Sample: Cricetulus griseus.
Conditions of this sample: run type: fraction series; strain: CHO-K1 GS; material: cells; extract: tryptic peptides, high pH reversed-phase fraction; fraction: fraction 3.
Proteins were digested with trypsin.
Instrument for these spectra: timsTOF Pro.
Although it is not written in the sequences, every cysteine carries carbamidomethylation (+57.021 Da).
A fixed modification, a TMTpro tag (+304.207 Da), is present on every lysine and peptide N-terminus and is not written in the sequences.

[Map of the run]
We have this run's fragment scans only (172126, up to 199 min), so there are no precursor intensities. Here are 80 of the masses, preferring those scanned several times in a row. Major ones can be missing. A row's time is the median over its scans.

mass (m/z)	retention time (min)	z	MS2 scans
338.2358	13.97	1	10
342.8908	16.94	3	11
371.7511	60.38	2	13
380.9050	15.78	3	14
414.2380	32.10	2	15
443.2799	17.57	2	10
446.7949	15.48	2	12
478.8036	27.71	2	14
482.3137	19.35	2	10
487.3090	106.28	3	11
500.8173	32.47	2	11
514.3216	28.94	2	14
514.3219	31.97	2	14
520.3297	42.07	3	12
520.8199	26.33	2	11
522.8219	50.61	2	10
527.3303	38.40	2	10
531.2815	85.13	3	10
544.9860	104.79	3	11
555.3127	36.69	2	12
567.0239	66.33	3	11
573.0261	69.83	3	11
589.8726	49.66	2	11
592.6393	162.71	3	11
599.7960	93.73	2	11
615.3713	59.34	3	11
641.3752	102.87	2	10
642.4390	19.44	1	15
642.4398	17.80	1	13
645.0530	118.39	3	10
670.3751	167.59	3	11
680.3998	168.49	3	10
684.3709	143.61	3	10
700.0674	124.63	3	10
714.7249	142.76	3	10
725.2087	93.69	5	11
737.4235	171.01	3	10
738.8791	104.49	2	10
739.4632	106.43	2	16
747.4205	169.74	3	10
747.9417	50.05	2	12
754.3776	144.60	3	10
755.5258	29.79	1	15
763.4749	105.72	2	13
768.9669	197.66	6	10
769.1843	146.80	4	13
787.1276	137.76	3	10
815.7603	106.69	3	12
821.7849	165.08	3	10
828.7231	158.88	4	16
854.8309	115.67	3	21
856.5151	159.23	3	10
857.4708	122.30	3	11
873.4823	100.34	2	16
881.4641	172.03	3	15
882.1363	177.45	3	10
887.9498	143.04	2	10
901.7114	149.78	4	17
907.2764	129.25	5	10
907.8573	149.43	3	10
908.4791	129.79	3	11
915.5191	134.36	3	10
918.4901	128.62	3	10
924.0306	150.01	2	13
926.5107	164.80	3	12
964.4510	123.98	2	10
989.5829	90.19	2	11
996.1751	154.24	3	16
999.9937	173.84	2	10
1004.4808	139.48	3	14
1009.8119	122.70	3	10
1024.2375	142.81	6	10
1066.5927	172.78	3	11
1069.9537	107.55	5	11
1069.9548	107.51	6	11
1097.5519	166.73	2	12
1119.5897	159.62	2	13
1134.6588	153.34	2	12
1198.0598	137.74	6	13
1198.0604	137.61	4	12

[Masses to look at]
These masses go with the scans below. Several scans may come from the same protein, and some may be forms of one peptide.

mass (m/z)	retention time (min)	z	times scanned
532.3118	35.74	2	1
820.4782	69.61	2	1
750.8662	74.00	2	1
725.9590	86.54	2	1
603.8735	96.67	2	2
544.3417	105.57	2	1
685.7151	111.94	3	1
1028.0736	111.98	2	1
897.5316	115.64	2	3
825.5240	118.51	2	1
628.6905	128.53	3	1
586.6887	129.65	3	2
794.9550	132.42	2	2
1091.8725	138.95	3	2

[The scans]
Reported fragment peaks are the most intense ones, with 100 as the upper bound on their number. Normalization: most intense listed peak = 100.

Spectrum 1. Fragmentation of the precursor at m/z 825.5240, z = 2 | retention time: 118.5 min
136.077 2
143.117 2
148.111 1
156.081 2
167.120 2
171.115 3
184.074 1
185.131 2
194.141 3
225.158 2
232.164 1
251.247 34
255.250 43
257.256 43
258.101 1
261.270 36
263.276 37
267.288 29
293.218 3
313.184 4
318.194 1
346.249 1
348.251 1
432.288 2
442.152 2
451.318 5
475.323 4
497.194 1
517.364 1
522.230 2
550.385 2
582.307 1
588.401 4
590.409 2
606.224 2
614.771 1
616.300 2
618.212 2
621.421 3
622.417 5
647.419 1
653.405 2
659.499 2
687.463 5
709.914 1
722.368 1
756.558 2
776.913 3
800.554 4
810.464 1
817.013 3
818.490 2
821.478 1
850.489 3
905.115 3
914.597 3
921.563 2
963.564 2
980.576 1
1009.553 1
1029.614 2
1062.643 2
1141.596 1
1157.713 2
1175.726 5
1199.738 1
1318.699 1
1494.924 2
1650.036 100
Possible peptides:
- AVIVLNDGIK (good)
Protein: Carboxypeptidase D (A0A8C2QK35)
What each peak is:
ion	m/z
a1	348.251
y1	451.318
b2	475.323
b3	588.401
y3	621.421
b4	687.463
b5	800.554
p-NH3++	817.013
y5	850.489
b6	914.597
y6	963.564
b7	1029.614
y7	1062.643
y8-H2O	1157.713
y8	1175.726
b9	1199.738
p	1650.036

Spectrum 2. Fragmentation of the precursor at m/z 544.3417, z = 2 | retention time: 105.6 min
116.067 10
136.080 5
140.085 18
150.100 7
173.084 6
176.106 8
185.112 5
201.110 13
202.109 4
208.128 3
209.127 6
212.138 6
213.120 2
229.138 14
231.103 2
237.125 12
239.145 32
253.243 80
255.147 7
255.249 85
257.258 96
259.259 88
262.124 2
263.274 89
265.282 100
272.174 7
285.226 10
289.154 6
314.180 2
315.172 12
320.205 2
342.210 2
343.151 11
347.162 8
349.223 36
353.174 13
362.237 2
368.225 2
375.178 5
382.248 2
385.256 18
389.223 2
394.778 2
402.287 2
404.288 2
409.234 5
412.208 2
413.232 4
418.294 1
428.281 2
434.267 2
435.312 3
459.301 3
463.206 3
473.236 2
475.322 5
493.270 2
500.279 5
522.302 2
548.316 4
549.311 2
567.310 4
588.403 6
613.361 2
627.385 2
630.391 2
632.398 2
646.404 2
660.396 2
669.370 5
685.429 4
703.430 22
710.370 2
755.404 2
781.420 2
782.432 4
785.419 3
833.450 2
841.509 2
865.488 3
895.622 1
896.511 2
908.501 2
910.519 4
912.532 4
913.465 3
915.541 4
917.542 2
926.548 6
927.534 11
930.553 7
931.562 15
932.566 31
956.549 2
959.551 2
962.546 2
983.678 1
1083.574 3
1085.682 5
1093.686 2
Possible peptides:
- GLLDLPR (good)
Protein: F-actin monooxygenase (Mical2, A0A9J7GS52)
What each peak is:
ion	m/z
y2-NH3	255.147
y2	272.174
b1	362.237
y3-NH3	368.225
y3	385.256
b2	475.322
y4	500.279
b3	588.403
y5	613.361
b4-H2O	685.429
b4	703.430

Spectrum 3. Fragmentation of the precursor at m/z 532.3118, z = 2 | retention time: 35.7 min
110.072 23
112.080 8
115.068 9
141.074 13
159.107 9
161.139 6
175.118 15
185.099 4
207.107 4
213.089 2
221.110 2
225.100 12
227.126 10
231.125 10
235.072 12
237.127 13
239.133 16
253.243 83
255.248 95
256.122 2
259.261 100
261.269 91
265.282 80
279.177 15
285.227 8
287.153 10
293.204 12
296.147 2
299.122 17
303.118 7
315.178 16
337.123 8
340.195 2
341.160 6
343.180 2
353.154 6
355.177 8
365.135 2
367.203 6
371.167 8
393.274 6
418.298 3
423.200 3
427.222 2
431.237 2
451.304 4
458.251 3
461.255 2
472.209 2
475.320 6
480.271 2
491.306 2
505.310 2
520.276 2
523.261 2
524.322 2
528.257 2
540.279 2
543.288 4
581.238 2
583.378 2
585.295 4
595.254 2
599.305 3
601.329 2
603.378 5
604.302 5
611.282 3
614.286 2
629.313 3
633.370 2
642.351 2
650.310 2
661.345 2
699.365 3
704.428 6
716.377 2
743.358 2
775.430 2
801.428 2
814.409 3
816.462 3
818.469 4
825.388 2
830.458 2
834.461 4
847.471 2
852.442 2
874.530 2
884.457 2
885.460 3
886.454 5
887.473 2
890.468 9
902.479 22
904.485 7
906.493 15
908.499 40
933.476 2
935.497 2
Possible peptides:
- IGQTNAR (good)
Protein: Carboxypeptidase D (A0A8C2QK35)
What each peak is:
ion	m/z
y1	175.118
y4++	231.125
b1	418.298
b2	475.320
b3	603.378
b4	704.428
b5	818.469

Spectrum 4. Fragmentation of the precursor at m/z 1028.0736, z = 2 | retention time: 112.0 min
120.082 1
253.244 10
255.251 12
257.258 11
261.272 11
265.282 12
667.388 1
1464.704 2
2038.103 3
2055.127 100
Possible peptides:
- ALALNCDNVISEK (tentative)
Protein: E3 ubiquitin-protein ligase UHRF (H671_5g15174, A0A061I1Z0), if the peptide is right
What each peak is:
ion	m/z
y3	667.388
p	2055.127

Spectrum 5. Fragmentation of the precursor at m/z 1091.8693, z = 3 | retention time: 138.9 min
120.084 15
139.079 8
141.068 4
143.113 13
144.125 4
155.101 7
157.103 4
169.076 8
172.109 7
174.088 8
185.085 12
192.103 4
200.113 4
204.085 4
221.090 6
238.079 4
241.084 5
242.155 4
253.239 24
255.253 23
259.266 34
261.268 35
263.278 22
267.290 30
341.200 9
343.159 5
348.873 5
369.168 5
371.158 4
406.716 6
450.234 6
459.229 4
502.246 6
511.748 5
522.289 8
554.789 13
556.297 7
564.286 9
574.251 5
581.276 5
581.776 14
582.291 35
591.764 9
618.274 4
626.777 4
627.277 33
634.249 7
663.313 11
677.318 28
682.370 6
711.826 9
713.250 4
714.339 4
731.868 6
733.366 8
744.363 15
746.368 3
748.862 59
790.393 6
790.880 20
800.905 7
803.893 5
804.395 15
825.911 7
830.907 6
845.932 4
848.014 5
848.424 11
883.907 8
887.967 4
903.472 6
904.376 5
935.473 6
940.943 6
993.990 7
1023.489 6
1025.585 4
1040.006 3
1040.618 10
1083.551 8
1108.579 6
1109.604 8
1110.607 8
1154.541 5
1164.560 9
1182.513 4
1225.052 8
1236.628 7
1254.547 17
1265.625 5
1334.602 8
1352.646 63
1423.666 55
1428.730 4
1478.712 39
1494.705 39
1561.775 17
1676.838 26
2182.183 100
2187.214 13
Possible peptides:
- DTPTESSCAVAAISTPEGSPPGISTSFFR (good)
Protein: F-actin monooxygenase (Mical2, A0A9J7GS52)
What each peak is:
ion	m/z
internal-PEGS	371.158
y10++	554.789
y4	556.297
y6	744.363
y15++	790.393
b5	848.424
b6	935.473
y10	1108.579
b8	1182.513
b10-H2O	1334.602
b10	1352.646
b11	1423.666
y14	1478.712
b12	1494.705
y15-H2O	1561.775
b14-H2O	1676.838

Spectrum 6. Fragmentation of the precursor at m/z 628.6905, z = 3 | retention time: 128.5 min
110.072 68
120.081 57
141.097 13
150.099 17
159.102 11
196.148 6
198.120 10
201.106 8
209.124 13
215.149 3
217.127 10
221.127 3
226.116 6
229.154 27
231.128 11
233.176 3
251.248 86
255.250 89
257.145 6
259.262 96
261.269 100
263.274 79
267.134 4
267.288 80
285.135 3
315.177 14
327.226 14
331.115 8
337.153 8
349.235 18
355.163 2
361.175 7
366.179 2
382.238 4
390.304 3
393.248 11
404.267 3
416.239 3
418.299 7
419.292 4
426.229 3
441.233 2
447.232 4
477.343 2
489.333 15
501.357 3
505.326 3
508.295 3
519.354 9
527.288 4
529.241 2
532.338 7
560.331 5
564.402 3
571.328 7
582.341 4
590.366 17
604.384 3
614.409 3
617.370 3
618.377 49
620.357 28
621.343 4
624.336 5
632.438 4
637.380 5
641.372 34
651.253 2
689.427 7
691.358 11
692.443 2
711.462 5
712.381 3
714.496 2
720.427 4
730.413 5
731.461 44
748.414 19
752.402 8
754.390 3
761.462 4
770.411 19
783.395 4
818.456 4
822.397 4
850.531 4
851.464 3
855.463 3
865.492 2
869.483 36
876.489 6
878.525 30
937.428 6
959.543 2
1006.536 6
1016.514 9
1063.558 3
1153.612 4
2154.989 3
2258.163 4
Possible peptides:
- IAELFHVEPQLQR (firm)
Protein: E3 ubiquitin-protein ligase UHRF (H671_5g15174, A0A061I1Z0)
What each peak is:
ion	m/z
H immonium	110.072
F immonium	120.081
internal-EPQ-H2O	337.153
internal-EPQ	355.163
internal-HVE	366.179
a1	390.304
b1	418.299
b2	489.333
b6++	508.295
y4-NH3	527.288
b3	618.377
y5-NH3	624.336
y5	641.372
b4	731.461
y6-H2O	752.402
y6	770.411
a5	850.531
y7-H2O	851.464
y7	869.483
b5	878.525
y8	1006.536
y9	1153.612

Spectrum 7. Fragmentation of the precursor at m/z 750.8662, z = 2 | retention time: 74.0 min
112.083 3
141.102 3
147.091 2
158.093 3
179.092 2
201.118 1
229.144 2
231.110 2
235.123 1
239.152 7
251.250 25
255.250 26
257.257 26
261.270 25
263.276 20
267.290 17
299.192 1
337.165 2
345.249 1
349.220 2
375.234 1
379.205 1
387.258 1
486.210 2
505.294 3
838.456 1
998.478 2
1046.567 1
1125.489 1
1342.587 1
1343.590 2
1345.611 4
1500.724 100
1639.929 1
Possible peptides:
- AEVFSCPACR (good)
Protein: E3 ubiquitin-protein ligase UHRF (H671_5g15174, A0A061I1Z0)
What each peak is:
ion	m/z
y1-NH3	158.093
y4-NH3	486.210
b2	505.294
b5	838.456
b6	998.478
y9	1125.489
p	1500.724

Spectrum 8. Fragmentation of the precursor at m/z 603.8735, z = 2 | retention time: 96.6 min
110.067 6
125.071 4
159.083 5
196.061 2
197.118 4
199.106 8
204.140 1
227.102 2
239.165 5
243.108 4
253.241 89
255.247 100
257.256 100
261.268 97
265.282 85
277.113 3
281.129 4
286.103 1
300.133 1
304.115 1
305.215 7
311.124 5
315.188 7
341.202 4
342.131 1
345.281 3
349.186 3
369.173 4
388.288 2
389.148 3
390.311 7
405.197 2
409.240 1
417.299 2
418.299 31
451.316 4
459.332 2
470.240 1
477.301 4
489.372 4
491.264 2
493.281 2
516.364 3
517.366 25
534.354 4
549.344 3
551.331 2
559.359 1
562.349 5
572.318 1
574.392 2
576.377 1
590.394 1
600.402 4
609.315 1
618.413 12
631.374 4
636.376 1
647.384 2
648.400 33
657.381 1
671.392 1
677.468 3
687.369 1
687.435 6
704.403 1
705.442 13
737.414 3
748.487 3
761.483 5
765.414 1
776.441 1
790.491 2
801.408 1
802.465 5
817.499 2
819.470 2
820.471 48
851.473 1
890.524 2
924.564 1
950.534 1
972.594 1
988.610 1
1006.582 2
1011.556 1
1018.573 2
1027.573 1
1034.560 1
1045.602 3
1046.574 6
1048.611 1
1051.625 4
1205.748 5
Possible peptides: unassigned

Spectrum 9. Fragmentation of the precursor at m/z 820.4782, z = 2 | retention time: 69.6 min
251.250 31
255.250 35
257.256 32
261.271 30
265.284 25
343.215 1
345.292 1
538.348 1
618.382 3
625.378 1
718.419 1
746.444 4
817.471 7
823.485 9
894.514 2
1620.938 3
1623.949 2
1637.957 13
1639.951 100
Possible peptides:
- ALEQAPTSSK (good)
Protein: E3 ubiquitin-protein ligase UHRF (H671_5g15174, A0A061I1Z0)
What each peak is:
ion	m/z
y2	538.348
b3	618.382
y3	625.378
b4	746.444
b5	817.471
y5	823.485
y6	894.514
p	1639.951

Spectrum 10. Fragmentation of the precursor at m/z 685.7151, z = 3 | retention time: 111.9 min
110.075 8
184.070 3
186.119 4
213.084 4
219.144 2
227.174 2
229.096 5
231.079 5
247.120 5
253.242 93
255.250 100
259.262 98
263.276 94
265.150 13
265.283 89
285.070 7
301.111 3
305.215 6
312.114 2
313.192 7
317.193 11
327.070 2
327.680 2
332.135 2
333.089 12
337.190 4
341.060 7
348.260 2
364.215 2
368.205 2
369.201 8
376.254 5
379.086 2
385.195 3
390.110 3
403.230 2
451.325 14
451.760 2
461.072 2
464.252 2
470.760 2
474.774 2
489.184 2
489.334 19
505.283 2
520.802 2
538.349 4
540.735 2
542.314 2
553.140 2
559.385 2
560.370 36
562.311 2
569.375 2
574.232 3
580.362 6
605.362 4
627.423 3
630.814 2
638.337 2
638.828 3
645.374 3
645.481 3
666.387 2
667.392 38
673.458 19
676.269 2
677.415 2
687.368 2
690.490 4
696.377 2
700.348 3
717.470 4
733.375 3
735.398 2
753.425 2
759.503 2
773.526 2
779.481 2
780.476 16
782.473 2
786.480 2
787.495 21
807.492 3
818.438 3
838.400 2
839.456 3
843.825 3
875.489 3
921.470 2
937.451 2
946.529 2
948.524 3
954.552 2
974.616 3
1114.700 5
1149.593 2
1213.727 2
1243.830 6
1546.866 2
Possible peptides:
- ALALNCDNVISEK (firm)
Protein: E3 ubiquitin-protein ligase UHRF (H671_5g15174, A0A061I1Z0)
What each peak is:
ion	m/z
cleaved tag	305.215
a1	348.260
b1	376.254
y1	451.325
b2	489.334
b3	560.370
y2	580.362
y3	667.392
b4	673.458
a5	759.503
y4	780.476
b5	787.495

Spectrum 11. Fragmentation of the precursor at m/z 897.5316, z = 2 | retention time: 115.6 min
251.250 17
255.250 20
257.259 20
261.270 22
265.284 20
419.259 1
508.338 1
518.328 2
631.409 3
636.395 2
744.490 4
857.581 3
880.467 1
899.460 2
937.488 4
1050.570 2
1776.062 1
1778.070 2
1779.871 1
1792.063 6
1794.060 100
Possible peptides:
- NVLLLGEDGAGK (good)
Protein: Dynein light intermediate chain (Dync1li1, A0A8C2QLB3)
What each peak is:
ion	m/z
b1	419.259
y2	508.338
b2	518.328
b3	631.409
y4	636.395
b4	744.490
b5	857.581
y6	880.467
y7	937.488
y8	1050.570
p	1794.060

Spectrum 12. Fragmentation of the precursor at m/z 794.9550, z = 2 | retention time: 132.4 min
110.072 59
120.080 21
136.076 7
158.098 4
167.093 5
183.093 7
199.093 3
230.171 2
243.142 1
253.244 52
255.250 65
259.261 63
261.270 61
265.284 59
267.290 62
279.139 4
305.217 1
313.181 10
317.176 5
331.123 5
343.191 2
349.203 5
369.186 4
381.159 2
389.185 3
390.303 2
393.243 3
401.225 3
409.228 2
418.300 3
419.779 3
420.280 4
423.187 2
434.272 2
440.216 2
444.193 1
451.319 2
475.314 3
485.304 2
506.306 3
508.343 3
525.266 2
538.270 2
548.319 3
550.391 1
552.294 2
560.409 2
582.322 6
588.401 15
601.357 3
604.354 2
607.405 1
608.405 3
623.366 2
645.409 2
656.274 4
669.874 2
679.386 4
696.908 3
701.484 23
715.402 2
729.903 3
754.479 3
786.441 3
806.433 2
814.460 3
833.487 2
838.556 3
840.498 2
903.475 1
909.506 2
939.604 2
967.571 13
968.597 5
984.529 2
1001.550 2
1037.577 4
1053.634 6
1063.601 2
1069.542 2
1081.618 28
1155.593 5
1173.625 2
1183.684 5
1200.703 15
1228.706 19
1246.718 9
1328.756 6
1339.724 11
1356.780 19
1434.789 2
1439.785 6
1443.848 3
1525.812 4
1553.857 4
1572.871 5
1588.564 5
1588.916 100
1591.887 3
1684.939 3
Possible peptides:
- IGILHENFQTL (firm)
Protein: Dynein light intermediate chain (Dync1li1, A0A8C2QLB3)
What each peak is:
ion	m/z
H immonium	110.072
F immonium	120.080
cleaved tag	305.217
y3-H2O	343.191
a1	390.303
b1	418.300
b5++	419.779
b2	475.314
a3	560.409
b3	588.401
b9-H2O++	669.874
b4	701.484
p-NH3++	786.441
b5	838.556
b6	967.571
a7	1053.634
b7-H2O	1063.601
b7	1081.618
a8	1200.703
b8	1228.706
a9	1328.756
b9-NH3	1339.724
b9	1356.780
b10-H2O	1439.785

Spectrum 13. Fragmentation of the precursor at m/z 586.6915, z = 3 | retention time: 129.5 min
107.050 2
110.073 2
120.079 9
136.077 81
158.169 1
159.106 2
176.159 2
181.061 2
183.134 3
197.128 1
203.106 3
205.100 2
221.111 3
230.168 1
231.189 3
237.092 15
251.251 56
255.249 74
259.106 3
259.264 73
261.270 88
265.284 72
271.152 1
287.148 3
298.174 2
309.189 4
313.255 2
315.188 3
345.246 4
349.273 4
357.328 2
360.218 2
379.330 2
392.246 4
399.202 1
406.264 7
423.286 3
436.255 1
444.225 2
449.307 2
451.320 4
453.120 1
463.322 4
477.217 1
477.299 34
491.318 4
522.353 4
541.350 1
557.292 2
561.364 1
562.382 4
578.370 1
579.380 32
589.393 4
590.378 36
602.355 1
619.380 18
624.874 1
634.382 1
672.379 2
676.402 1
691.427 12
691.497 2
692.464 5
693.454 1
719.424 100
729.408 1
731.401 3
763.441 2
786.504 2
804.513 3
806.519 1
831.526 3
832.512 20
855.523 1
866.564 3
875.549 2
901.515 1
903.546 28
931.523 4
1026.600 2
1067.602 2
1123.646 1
Possible peptides:
- TAIELAYLGAK (firm)
Protein: F-actin monooxygenase (Mical2, A0A9J7GS52)
What each peak is:
ion	m/z
Y immonium	136.077
b1	406.264
a2	449.307
y1	451.320
b2	477.299
y2	522.353
y3-H2O	561.364
a3	562.382
y3	579.380
b3	590.378
a4	691.427
y4	692.464
b4	719.424
a5	804.513
b5	832.512
y5	855.523
a6	875.549
b6	903.546

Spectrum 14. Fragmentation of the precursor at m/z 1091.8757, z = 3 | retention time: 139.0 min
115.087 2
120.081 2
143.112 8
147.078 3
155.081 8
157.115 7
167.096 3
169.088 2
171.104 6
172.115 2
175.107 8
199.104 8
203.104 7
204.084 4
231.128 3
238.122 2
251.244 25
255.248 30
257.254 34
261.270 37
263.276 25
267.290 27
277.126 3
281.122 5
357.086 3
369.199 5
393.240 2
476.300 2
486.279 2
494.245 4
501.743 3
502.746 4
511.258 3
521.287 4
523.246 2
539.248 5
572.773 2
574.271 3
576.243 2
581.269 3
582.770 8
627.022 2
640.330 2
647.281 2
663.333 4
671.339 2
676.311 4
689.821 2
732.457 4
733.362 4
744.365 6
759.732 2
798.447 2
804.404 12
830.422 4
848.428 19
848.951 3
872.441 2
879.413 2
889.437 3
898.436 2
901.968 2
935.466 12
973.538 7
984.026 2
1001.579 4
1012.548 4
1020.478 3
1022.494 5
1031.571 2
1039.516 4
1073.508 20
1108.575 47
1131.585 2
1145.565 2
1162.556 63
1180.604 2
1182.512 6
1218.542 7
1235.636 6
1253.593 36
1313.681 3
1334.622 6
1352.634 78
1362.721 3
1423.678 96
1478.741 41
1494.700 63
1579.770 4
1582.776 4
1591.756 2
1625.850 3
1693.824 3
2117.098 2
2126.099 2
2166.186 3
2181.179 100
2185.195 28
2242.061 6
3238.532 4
The same precursor as scan 5 and at about the same time. Recurring here: scan 5's b5, b6, b8, b10, b11, b12, y6 and y10.
Possible peptides:
- DTPTESSCAVAAISTPEGSPPGISTSFFR (good)
Protein: F-actin monooxygenase (Mical2, A0A9J7GS52)
What each peak is:
ion	m/z
F immonium	120.081
b2	521.287
y6	744.365
b5-H2O	830.422
b5	848.428
b6	935.466
b7	1022.494
y10	1108.575
b8	1182.512
b10-H2O	1334.622
b10	1352.634
b11	1423.678
b12	1494.700
y15	1579.770

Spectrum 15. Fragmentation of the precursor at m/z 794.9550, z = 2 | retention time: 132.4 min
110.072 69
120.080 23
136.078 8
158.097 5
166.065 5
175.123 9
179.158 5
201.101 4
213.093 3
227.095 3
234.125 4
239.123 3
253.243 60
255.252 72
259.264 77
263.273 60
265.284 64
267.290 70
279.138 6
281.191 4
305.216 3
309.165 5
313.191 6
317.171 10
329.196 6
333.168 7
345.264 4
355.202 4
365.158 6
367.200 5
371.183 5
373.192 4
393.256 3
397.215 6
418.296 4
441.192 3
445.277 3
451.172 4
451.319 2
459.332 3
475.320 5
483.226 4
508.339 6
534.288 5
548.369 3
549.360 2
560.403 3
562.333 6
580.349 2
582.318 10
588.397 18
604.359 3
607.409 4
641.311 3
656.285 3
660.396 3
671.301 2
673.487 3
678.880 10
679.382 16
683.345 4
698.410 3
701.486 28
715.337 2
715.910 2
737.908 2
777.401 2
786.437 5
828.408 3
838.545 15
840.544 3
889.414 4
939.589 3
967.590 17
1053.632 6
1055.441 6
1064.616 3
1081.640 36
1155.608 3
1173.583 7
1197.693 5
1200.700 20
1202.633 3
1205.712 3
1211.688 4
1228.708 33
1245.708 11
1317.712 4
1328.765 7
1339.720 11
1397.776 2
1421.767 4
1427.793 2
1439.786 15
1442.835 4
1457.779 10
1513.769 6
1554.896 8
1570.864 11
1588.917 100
The same precursor as scan 12 and at about the same time. Recurring here: that scan's b1, b2, b3, b4, b5, b6, b7 and b8.
Possible peptides:
- IGILHENFQTL (firm)
Protein: Dynein light intermediate chain (Dync1li1, A0A8C2QLB3)
What each peak is:
ion	m/z
H immonium	110.072
F immonium	120.080
cleaved tag	305.216
b1	418.296
b2	475.320
a3	560.403
b3	588.397
a4	673.487
b9++	678.880
b9++ isotope	679.382
b4	701.486
p-NH3++	786.437
b5	838.545
a6	939.589
b6	967.590
a7	1053.632
b7-NH3	1064.616
b7	1081.640
a8	1200.700
b8-NH3	1211.688
b8	1228.708
b9-NH3	1339.720
b10-H2O	1439.786
b10	1457.779

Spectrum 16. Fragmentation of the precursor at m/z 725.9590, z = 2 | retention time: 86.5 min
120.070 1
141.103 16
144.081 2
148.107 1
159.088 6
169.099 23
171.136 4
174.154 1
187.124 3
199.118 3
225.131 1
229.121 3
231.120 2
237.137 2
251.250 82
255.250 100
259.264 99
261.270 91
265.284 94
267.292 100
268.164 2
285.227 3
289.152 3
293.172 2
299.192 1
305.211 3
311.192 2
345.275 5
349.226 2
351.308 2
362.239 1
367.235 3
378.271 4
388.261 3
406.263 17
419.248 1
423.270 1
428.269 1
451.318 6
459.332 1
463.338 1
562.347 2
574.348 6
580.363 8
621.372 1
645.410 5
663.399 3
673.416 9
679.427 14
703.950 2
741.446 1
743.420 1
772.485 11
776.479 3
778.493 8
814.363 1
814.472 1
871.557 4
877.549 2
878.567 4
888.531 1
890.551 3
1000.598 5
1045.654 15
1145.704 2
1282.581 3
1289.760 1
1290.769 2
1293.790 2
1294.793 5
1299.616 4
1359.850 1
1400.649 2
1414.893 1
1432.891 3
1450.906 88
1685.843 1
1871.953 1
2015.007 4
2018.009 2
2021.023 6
Possible peptides:
- TPAVVVEK (good)
Protein: Dynein light intermediate chain (Dync1li1, A0A8C2QLB3)
What each peak is:
ion	m/z
cleaved tag	305.211
a1	378.271
b1	406.263
y1	451.318
y2-H2O	562.347
b3	574.348
y2	580.363
b4	673.416
y3	679.427
b5	772.485
y4	778.493
b6	871.557
b7	1000.598
y7	1045.654
p	1450.906

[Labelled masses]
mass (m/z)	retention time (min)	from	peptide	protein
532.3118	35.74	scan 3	IGQTNAR	Carboxypeptidase D (A0A8C2QK35)
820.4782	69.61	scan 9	ALEQAPTSSK	E3 ubiquitin-protein ligase UHRF (A0A061I1Z0)
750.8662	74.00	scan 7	AEVFSCPACR	E3 ubiquitin-protein ligase UHRF (A0A061I1Z0)
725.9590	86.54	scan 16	TPAVVVEK	Dync1li1
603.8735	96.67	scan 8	unknown	-
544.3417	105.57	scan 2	GLLDLPR	Mical2
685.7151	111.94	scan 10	ALALNCDNVISEK	E3 ubiquitin-protein ligase UHRF (A0A061I1Z0)
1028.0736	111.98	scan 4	ALALNCDNVISEK (uncertain)	E3 ubiquitin-protein ligase UHRF (A0A061I1Z0), if the peptide is right
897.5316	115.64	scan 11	NVLLLGEDGAGK	Dync1li1
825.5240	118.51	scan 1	AVIVLNDGIK	Carboxypeptidase D (A0A8C2QK35)
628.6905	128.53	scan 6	IAELFHVEPQLQR	E3 ubiquitin-protein ligase UHRF (A0A061I1Z0)
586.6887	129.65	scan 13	TAIELAYLGAK	Mical2
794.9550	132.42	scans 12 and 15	IGILHENFQTL	Dync1li1
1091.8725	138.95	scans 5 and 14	DTPTESSCAVAAISTPEGSPPGISTSFFR	Mical2

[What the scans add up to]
- Scans 1 and 3: 2 peptides of Carboxypeptidase D (A0A8C2QK35). These scans cover residues 1051-1057 and 1228-1237 of its 1378 residues.
- Scans 2, 5, 13 and 14: 3 peptides of F-actin monooxygenase (Mical2, A0A9J7GS52). These scans cover residues 101-111, 1068-1096 and 1108-1114 of its 1186 residues.
- Scans 6, 7, 9 and 10: 4 peptides of E3 ubiquitin-protein ligase UHRF (H671_5g15174, A0A061I1Z0). These scans cover residues 43-55, 548-560, 668-677 and 778-787 of its 1620 residues. Scan 4 may belong here too.
- Scans 11, 12, 15 and 16: 3 peptides of Dynein light intermediate chain (Dync1li1, A0A8C2QLB3). These scans cover residues 69-80, 311-318 and 333-343 of its 523 residues.